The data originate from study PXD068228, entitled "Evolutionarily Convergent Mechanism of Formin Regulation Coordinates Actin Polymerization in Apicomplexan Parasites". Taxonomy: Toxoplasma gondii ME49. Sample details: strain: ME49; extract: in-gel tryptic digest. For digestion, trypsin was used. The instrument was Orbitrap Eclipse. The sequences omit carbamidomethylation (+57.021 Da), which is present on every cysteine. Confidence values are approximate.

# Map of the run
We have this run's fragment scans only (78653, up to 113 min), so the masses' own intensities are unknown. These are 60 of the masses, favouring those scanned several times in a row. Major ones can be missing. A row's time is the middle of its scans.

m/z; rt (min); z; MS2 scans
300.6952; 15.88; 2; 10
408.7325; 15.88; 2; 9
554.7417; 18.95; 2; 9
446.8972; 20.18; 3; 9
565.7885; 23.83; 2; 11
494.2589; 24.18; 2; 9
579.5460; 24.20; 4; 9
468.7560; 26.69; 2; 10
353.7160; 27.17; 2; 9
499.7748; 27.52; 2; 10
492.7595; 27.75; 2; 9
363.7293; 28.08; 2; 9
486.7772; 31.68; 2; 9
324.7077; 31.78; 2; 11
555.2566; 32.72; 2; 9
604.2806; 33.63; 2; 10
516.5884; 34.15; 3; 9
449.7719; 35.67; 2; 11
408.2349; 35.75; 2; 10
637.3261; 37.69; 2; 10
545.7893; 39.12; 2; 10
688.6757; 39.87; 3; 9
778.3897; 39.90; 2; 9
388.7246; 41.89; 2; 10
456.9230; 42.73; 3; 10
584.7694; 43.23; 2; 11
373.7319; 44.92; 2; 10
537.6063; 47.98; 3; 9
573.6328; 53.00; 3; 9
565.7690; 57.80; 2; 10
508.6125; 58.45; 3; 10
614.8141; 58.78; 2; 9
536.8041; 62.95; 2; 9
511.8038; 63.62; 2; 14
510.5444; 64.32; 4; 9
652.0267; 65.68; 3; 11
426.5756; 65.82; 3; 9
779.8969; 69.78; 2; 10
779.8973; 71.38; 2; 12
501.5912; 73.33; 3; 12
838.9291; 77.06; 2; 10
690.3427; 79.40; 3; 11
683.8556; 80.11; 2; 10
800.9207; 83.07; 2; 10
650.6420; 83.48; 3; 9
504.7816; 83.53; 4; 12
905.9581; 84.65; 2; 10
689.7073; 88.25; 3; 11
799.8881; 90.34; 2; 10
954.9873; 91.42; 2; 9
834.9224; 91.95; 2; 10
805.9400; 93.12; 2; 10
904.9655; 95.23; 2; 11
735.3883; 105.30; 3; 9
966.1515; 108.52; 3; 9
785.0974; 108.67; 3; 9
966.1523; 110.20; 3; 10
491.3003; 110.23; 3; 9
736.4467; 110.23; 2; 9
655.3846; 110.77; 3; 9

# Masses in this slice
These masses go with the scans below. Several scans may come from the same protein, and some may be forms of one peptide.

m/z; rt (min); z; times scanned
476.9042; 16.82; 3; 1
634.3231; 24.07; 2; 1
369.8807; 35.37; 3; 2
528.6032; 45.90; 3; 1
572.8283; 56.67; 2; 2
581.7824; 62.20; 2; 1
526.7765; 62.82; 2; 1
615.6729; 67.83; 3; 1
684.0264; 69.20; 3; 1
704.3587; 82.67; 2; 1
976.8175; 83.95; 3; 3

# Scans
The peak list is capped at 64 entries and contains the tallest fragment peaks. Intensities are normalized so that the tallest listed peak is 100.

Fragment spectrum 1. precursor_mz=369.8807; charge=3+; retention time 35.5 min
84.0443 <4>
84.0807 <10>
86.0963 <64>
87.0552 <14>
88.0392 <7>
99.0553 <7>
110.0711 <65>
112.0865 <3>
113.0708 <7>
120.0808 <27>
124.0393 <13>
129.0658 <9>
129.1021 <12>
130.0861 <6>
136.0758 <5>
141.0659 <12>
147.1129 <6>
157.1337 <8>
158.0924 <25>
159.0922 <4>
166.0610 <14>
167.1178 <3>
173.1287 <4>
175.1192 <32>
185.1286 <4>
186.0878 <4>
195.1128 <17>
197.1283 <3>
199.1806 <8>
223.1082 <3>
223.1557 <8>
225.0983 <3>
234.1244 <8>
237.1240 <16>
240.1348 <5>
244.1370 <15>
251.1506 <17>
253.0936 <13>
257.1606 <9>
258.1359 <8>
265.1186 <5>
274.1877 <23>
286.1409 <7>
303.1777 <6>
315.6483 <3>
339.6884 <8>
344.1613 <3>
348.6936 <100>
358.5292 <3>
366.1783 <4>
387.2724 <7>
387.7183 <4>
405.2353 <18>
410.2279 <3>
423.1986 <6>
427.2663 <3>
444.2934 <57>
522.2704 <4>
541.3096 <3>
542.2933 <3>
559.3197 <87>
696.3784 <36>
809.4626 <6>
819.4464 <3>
Peaks accounted for: {"y1 +R": 175.1192, "y2 +V": 274.1877, "y3 +L": 387.2724, "y4 +G": 444.2934, "y5 +D": 559.3197, "y6 +H": 696.3784, "y6²⁺": 348.6936, "y7 +I": 809.4626, "y7²⁺": 405.2353, "b2 +NA": 186.0878, "y2-NH3": 257.1606, "y4-NH3": 427.2663, "y5-H2O": 541.3096, "y5-NH3": 542.2933, "y6-H2O²⁺": 339.6884, "a1": 87.0552, "a2": 158.0924, "internal-AL-CO": 157.1337, "internal-AL": 185.1286, "internal-IH-CO": 223.1557, "internal-HD-CO": 225.0983, "internal-IH": 251.1506, "internal-HD": 253.0936, "internal-DGL": 286.1409, "internal-IHD": 366.1783, "internal-IHDG": 423.1986, "imm L/I": 86.0963, "imm D": 88.0392, "imm H": 110.0711, "imm R-NH3": 112.0865}
Call: NALIHDGLVR, firm, 99%

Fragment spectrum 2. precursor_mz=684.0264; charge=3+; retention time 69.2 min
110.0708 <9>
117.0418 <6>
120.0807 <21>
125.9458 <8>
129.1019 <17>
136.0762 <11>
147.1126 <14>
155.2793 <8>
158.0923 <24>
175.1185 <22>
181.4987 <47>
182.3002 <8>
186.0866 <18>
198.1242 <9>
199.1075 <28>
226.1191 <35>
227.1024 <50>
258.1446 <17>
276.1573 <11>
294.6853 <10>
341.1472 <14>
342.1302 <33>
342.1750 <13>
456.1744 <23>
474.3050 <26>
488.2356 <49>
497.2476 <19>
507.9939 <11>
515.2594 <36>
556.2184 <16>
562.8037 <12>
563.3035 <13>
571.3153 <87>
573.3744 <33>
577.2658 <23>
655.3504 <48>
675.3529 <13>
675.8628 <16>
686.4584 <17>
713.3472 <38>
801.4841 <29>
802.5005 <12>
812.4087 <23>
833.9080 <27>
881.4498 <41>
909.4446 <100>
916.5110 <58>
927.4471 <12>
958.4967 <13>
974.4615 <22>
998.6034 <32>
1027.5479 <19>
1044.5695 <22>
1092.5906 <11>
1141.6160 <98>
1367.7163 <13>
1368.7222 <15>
Peaks accounted for: {"y1 +R": 175.1185, "y4 +SVL": 474.3050, "y5 +V": 573.3744, "y6 +I": 686.4584, "y7 +D": 801.4841, "y8 +D": 916.5110, "y9 +Q": 1044.5695, "y10 +P": 1141.6160, "y10²⁺": 571.3153, "y12 +PE": 1367.7163, "b5": 515.2594, "b7²⁺ +PA": 342.1750, "b9 +PE": 909.4446, "y1-NH3": 158.0923, "y9-NH3": 1027.5479, "y10-NH3²⁺": 562.8037, "y12-H2O²⁺": 675.3529, "b5-H2O": 497.2476, "a9": 881.4498, "internal-PQ-CO": 198.1242, "internal-TP": 199.1075, "internal-PQ": 226.1191, "internal-PE": 227.1024, "internal-PQD": 341.1472, "internal-PQDD": 456.1744, "y10-NH3²⁺ M+1": 563.3035, "y12 M+1": 1368.7222}
Call: RGEATPAPEPQDDIVSVLR, firm, 99%

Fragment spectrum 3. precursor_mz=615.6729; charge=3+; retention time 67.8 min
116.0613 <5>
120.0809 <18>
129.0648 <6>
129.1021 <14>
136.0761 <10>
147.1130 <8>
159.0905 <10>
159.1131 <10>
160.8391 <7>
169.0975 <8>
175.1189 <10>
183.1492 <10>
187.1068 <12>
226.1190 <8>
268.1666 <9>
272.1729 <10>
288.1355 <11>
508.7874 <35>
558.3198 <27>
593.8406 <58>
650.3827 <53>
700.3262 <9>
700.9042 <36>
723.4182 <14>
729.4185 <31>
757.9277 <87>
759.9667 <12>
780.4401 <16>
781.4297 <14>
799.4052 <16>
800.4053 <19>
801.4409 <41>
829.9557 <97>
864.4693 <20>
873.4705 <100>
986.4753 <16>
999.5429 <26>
Peaks accounted for: {"y1 +R": 175.1189, "y9²⁺": 508.7874, "y10²⁺ +V": 558.3198, "y11²⁺ +A": 593.8406, "y12²⁺ +L": 650.3827, "y13²⁺ +T": 700.9042, "y14²⁺ +G": 729.4185, "y15²⁺ +G": 757.9277, "y16²⁺ +S": 801.4409, "y17²⁺ +G": 829.9557, "y18²⁺ +S": 873.4705, "b2 +VS": 187.1068, "y9-NH3": 999.5429, "y18-H2O²⁺": 864.4693, "b2-H2O": 169.0975, "b3-H2O": 226.1190, "a2": 159.1131, "internal-AVP": 268.1666, "imm F": 120.0809}
Call: VSGSGGTLAVPSLRPSFGR, firm, 99%

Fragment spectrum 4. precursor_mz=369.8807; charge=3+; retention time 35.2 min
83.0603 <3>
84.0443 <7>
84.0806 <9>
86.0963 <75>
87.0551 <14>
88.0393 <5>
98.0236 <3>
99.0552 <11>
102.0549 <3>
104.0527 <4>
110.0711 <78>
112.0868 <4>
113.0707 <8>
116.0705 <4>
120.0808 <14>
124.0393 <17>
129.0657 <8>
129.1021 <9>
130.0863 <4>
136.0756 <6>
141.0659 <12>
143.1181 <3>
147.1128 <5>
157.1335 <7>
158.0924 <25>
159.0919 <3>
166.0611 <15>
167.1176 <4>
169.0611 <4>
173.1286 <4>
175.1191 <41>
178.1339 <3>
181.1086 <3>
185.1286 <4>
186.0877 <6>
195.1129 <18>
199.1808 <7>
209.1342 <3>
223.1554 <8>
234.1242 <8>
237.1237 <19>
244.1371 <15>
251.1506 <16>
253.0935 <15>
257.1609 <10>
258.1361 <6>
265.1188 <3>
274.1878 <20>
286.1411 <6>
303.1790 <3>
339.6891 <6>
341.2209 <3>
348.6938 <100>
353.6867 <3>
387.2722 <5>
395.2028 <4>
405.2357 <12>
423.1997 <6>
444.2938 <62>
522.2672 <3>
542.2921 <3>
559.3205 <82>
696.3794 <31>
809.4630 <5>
Same precursor as scan 1 and at about the same time. The peaks in common include that scan's y2, y3, y4, y5, y6, y6²⁺, y7 and y7²⁺.
Peaks accounted for: {"y1 +R": 175.1191, "y2 +V": 274.1878, "y3 +L": 387.2722, "y4 +G": 444.2938, "y5 +D": 559.3205, "y6 +H": 696.3794, "y6²⁺": 348.6938, "y7 +I": 809.4630, "y7²⁺": 405.2357, "b2 +NA": 186.0877, "y2-NH3": 257.1609, "y5-NH3": 542.2921, "y6-H2O²⁺": 339.6891, "b2-NH3": 169.0611, "a1": 87.0551, "a2": 158.0924, "internal-AL-CO": 157.1335, "internal-AL": 185.1286, "internal-IH-CO": 223.1554, "internal-IH": 251.1506, "internal-HD": 253.0935, "internal-DGL": 286.1411, "internal-IHDG": 423.1997, "imm L/I": 86.0963, "imm D": 88.0393, "imm H": 110.0711, "imm R-NH3": 112.0868}
Call: NALIHDGLVR, firm, 99%

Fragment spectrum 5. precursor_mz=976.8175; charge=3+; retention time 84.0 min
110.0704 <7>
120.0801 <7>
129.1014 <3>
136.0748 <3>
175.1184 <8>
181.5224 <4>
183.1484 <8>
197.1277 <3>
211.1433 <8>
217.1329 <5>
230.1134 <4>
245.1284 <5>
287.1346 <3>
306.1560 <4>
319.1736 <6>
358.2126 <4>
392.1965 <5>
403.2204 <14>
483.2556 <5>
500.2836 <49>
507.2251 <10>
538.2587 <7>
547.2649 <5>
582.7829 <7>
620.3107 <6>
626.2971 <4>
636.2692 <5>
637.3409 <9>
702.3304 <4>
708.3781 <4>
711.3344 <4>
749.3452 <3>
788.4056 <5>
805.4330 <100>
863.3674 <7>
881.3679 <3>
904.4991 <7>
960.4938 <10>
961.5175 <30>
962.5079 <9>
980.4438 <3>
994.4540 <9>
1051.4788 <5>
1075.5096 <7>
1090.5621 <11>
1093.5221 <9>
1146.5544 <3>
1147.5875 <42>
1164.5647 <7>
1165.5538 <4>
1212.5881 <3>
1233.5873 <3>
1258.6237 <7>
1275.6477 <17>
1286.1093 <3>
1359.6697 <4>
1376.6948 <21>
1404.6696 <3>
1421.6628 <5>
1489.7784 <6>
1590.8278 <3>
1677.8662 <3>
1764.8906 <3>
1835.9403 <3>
Peaks accounted for: {"y1 +R": 175.1184, "y4 +PVE": 500.2836, "y5 +H": 637.3409, "y5²⁺": 319.1736, "y6 +A": 708.3781, "y7 +P": 805.4330, "y7²⁺": 403.2204, "y8 +V": 904.4991, "y9 +G": 961.5175, "y10 +E": 1090.5621, "y11 +G": 1147.5875, "y12 +Q": 1275.6477, "y13 +T": 1376.6948, "y14 +L": 1489.7784, "y15 +T": 1590.8278, "y16 +S": 1677.8662, "y17 +S": 1764.8906, "y18 +A": 1835.9403, "y24²⁺": 1212.5881, "y25²⁺ +F": 1286.1093, "y26²⁺ +F": 1359.6697, "b2 +LP": 211.1433, "b3 +F": 358.2126, "b5 +FD": 620.3107, "b6 +E": 749.3452, "b9 +SGT": 994.4540, "b10 +V": 1093.5221, "b11 +A": 1164.5647, "y2-NH3": 287.1346, "y4-NH3": 483.2556, "y7-NH3": 788.4056, "y12-NH3": 1258.6237, "b10-H2O": 1075.5096, "b11-H2O": 1146.5544, "b12-H2O": 1233.5873, "b14-H2O": 1421.6628, "a2": 183.1484, "internal-VP": 197.1277, "internal-PF-CO": 217.1329, "internal-TQ": 230.1134, "internal-PF": 245.1284, "internal-PAH": 306.1560, "internal-PFF": 392.1965, "internal-PFFD": 507.2251, "internal-PFFDE": 636.2692, "imm H": 110.0704, "imm F": 120.0801}
Call: LPFFDESGTVASSTLTQGEGVPAHPVER, firm, 98%

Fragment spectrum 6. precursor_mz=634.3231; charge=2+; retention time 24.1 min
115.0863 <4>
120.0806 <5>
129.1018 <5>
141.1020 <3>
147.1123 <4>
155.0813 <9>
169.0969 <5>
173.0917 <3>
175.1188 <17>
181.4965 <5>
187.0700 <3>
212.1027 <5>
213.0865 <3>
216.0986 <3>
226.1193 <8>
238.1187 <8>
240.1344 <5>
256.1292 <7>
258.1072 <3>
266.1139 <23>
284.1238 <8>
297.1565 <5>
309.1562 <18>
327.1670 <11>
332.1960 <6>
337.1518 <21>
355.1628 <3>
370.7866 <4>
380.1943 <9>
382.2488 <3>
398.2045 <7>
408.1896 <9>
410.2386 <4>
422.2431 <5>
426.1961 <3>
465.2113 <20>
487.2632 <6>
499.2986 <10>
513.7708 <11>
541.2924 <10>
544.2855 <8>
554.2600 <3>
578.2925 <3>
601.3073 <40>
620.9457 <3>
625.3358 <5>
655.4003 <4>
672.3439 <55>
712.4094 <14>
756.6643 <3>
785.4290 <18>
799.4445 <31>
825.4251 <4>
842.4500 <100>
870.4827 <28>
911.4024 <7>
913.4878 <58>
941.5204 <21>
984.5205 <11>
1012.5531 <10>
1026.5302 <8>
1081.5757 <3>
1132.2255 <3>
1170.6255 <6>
Peaks accounted for: {"y1 +R": 175.1188, "y4 +PSQ": 487.2632, "y5 +G": 544.2855, "y6 +G": 601.3073, "y7 +A": 672.3439, "y8 +L": 785.4290, "y9 +G": 842.4500, "y10 +A": 913.4878, "y11 +A": 984.5205, "y12 +P": 1081.5757, "y12²⁺": 541.2924, "b2 +EG": 187.0700, "b3 +P": 284.1238, "b4 +A": 355.1628, "b5 +A": 426.1961, "y9-NH3": 825.4251, "b3-H2O": 266.1139, "b4-H2O": 337.1518, "b5-H2O": 408.1896, "b6-H2O": 465.2113, "b7-H2O": 578.2925, "a3": 256.1292, "a4": 327.1670, "a5": 398.2045, "internal-PA-CO": 141.1020, "internal-GP": 155.0813, "internal-PA": 169.0969, "internal-GGP": 212.1027, "internal-SQ": 216.0986, "internal-GPA": 226.1193, "internal-PAA": 240.1344, "internal-GPAA": 297.1565, "internal-PAAGL": 410.2386}
Call: EGPAAGLAGGPSQR, firm, 99%

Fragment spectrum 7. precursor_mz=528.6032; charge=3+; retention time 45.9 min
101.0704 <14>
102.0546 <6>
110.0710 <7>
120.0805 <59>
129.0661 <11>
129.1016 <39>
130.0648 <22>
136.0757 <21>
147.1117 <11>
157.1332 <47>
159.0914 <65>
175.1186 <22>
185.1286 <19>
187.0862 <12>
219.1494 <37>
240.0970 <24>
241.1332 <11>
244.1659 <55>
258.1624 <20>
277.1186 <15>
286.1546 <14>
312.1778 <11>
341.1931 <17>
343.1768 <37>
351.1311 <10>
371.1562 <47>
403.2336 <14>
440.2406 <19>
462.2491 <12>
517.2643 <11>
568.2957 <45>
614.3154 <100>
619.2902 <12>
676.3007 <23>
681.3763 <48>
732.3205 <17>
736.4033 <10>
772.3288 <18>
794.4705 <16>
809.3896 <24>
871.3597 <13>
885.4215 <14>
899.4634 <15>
Peaks accounted for: {"y1 +R": 175.1186, "y2 +H": 312.1778, "y3 +Q": 440.2406, "y4 +Q": 568.2957, "y5 +L": 681.3763, "y5²⁺": 341.1931, "y6 +L": 794.4705, "y7²⁺ +E": 462.2491, "b2-NH3": 240.0970, "b6-H2O": 772.3288, "b7-H2O": 885.4215, "a1": 101.0704, "imm E": 102.0546, "imm H": 110.0710, "imm F": 120.0805}
Call: QQQEFELLQQHR, firm, 99%
Probably mixed in: GVWVPSADPK (2+, m/z 528.28): y1 147.1117, y2 244.1659, b3 343.1768, y5 517.2643, y6 614.3154, y8 899.4634

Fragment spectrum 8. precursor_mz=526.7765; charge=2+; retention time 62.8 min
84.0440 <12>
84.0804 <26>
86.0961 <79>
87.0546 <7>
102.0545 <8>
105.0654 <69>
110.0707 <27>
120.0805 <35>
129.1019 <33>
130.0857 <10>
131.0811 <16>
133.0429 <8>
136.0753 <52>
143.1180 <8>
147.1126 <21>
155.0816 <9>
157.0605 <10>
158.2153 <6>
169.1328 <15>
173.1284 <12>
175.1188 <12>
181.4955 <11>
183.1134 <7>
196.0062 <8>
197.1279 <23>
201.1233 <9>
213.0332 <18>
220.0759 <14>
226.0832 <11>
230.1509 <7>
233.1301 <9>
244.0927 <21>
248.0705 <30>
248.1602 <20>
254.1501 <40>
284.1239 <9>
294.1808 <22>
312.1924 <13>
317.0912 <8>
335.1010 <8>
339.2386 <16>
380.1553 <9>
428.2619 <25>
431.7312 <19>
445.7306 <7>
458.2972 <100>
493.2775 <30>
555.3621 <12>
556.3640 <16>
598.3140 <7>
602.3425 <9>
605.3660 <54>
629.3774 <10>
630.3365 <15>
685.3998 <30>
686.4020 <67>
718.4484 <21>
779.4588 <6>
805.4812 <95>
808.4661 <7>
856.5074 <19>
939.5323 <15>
Peaks accounted for: {"y1 +K": 147.1126, "y2 +T": 248.1602, "y4 +PL": 458.2972, "y5 +F": 605.3660, "y6 +L": 718.4484, "y7 +S": 805.4812, "b2 +SC": 248.0705, "b3 +S": 335.1010, "y1-H2O": 129.1019, "y1-NH3": 130.0857, "y2-H2O": 230.1509, "y5-H2O²⁺": 294.1808, "b3-H2O": 317.0912, "a2": 220.0759, "internal-PLT": 312.1924, "imm K-NH3": 84.0804, "imm L/I": 86.0961, "imm F": 120.0805, "imm C(cam)": 133.0429}
Call: SCSLFPLTK, firm, 99%

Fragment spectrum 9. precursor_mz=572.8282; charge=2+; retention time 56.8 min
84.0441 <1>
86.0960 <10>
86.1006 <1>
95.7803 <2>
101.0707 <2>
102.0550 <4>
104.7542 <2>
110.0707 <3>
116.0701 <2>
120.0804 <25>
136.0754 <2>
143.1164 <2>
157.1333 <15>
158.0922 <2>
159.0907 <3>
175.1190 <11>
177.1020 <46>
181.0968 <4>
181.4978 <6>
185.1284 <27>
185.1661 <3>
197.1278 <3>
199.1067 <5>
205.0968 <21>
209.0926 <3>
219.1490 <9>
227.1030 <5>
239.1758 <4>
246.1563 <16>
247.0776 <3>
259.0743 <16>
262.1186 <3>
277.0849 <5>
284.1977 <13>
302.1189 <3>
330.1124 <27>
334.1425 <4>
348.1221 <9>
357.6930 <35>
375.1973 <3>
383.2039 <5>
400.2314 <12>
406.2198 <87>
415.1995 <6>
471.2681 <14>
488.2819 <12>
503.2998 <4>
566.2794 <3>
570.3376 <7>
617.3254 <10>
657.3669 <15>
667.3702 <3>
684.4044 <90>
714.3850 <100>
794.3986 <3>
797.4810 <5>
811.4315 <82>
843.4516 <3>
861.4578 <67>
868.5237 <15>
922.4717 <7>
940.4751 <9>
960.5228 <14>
Peaks accounted for: {"y1 +R": 175.1190, "y3 +PQ": 400.2314, "y4 +A": 471.2681, "y5 +V": 570.3376, "y6 +S": 657.3669, "y7 +G": 714.3850, "y7²⁺": 357.6930, "y8 +F": 861.4578, "y9 +V": 960.5228, "b2 +AL": 185.1284, "b3 +V": 284.1977, "b5 +FG": 488.2819, "y1-NH3": 158.0922, "y3-NH3": 383.2039, "y8-H2O": 843.4516, "a2": 157.1333, "imm Q-NH3": 84.0441, "imm L/I": 86.0960, "imm Q": 101.0707, "imm F": 120.0804}
Call: ALVFGSVAPQR, firm, 99%
Probably mixed in: GFEPPELEAR (2+, m/z 572.79): b2 205.0968, y2 246.1563, b3 334.1425, y3 375.1973, y5 617.3254, y7 811.4315, y8 940.4751

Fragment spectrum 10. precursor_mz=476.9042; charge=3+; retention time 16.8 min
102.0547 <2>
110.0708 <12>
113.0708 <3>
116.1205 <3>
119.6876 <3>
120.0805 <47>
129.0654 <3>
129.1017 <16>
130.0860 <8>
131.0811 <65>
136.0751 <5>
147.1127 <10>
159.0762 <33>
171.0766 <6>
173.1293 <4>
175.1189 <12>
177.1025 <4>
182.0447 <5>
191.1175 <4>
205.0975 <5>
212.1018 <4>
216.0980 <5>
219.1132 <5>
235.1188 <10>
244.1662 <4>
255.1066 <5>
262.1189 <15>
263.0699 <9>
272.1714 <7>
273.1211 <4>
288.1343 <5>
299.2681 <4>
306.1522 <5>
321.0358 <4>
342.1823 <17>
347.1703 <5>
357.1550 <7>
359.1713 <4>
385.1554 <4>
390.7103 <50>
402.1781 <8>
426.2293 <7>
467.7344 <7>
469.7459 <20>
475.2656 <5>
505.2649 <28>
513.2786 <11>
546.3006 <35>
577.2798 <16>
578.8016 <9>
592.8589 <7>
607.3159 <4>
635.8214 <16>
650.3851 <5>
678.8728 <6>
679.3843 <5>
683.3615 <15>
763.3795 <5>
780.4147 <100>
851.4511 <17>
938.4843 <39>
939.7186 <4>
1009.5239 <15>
Peaks accounted for: {"y1 +R": 175.1189, "y4 +QTA": 475.2656, "y5 +A": 546.3006, "y6 +H": 683.3615, "y6²⁺": 342.1823, "y7 +P": 780.4147, "y7²⁺": 390.7103, "y8 +A": 851.4511, "y8²⁺": 426.2293, "y9 +S": 938.4843, "y9²⁺": 469.7459, "y10 +A": 1009.5239, "y10²⁺": 505.2649, "y11²⁺ +F": 578.8016, "y12²⁺ +G": 607.3159, "y13²⁺ +G": 635.8214, "b2 +SA": 159.0762, "b3 +G": 216.0980, "b4 +G": 273.1211, "y7-NH3": 763.3795, "b4-H2O": 255.1066, "b5-H2O": 402.1781, "a2": 131.0811, "internal-AG": 129.0654, "internal-GF-CO": 177.1025, "internal-FA-CO": 191.1175, "internal-GF": 205.0975, "internal-FA": 219.1132, "internal-PH": 235.1188, "internal-GGF": 262.1189, "imm H": 110.0708, "imm F": 120.0805}
Call: SAGGFASAPHAQTAR, firm, 99%

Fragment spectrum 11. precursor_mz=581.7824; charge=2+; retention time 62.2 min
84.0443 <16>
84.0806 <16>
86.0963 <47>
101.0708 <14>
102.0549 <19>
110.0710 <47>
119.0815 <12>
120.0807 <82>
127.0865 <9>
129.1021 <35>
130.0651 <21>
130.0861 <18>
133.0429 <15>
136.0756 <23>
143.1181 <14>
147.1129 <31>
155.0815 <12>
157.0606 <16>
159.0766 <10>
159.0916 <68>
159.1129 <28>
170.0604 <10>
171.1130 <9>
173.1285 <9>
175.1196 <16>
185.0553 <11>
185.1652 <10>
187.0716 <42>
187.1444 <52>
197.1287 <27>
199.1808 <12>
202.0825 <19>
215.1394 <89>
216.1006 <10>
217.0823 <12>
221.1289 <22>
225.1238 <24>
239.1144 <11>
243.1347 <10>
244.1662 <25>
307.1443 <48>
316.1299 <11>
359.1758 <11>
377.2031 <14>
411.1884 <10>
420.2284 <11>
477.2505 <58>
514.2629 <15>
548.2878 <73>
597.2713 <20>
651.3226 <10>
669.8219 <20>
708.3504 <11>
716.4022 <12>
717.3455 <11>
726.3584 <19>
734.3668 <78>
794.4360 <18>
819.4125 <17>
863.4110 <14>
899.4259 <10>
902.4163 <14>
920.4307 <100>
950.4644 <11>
Peaks accounted for: {"y1 +K": 147.1129, "y2 +C": 307.1443, "y3 +L": 420.2284, "y4 +G": 477.2505, "y5 +A": 548.2878, "y6 +W": 734.3668, "y7 +E": 863.4110, "y8 +G": 920.4307, "b2 +EL": 243.1347, "y1-H2O": 129.1021, "y1-NH3": 130.0861, "y6-NH3": 717.3455, "y6-NH3²⁺": 359.1758, "y8-H2O": 902.4163, "b2-H2O": 225.1238, "b4-H2O": 411.1884, "b5-H2O": 597.2713, "a1": 102.0549, "a2": 215.1394, "internal-LG-CO": 143.1181, "internal-GE-CO": 159.0766, "internal-LG": 171.1130, "internal-GE": 187.0716, "internal-EW": 316.1299, "imm E-H2O": 84.0443, "imm K-NH3": 84.0806, "imm L/I": 86.0963, "imm C(cam)": 133.0429, "imm W": 159.0916}
Call: ELGEWAGLCK, firm, 99%

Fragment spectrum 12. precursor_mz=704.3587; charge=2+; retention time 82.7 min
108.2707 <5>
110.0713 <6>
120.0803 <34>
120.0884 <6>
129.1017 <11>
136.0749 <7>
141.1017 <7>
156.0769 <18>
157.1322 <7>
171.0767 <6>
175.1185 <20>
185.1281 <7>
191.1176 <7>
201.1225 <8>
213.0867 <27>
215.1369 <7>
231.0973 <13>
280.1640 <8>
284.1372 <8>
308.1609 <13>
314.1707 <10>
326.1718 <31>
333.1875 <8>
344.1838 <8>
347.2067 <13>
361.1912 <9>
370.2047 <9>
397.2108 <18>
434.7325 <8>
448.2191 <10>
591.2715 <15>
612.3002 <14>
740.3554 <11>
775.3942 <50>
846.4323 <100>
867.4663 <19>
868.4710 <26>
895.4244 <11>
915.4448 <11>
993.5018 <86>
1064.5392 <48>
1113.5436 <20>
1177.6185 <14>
Peaks accounted for: {"y1 +R": 175.1185, "y3 +AT": 347.2067, "y5 +ED": 591.2715, "y7 +AL": 775.3942, "y8 +A": 846.4323, "y9 +F": 993.5018, "y10 +A": 1064.5392, "y11 +L": 1177.6185, "b2 +ET": 231.0973, "b3 +L": 344.1838, "b2-H2O": 213.0867, "b3-H2O": 326.1718, "b4-H2O": 397.2108, "internal-LA-CO": 157.1322, "internal-LA": 185.1281, "internal-TL": 215.1369, "internal-ALE": 314.1707, "imm F": 120.0803}
Call: ETLAFAALEDATR, firm, 99%

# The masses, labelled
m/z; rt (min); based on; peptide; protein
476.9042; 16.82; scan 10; SAGGFASAPHAQTAR; Uncharacterized protein (A0A125YPU9)
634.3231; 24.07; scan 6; EGPAAGLAGGPSQR; Uncharacterized protein (A0A125YPU9)
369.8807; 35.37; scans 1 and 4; NALIHDGLVR; RPS12
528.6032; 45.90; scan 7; QQQEFELLQQHR; Uncharacterized protein (A0A125YPU9)
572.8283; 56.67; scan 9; ALVFGSVAPQR; Uncharacterized protein (A0A125YPU9)
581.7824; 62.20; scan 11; ELGEWAGLCK; RPS12
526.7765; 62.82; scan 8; SCSLFPLTK; Uncharacterized protein (A0A125YPU9)
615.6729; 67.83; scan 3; VSGSGGTLAVPSLRPSFGR; Uncharacterized protein (A0A125YPU9)
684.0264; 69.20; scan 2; RGEATPAPEPQDDIVSVLR; Uncharacterized protein (A0A125YPU9)
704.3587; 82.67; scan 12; ETLAFAALEDATR; Uncharacterized protein (A0A125YPU9)
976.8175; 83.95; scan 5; LPFFDESGTVASSTLTQGEGVPAHPVER; Uncharacterized protein (A0A125YPU9)

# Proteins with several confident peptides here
- Scans 1, 4 and 11: 2 peptides of 40S ribosomal protein S12 (RPS12, A0A125YN63). These scans cover residues 34-43 and 94-103 of its 142 residues.
- Scans 2, 3, 5, 6, 7, 8, 9, 10 and 12: 9 peptides of Uncharacterized protein (TGME49_250700, A0A125YPU9). These scans cover residues 205-219, 280-293, 499-526, 572-590, 631-658, 801-812, 905-917 and 1013-1023 of its 1509 residues.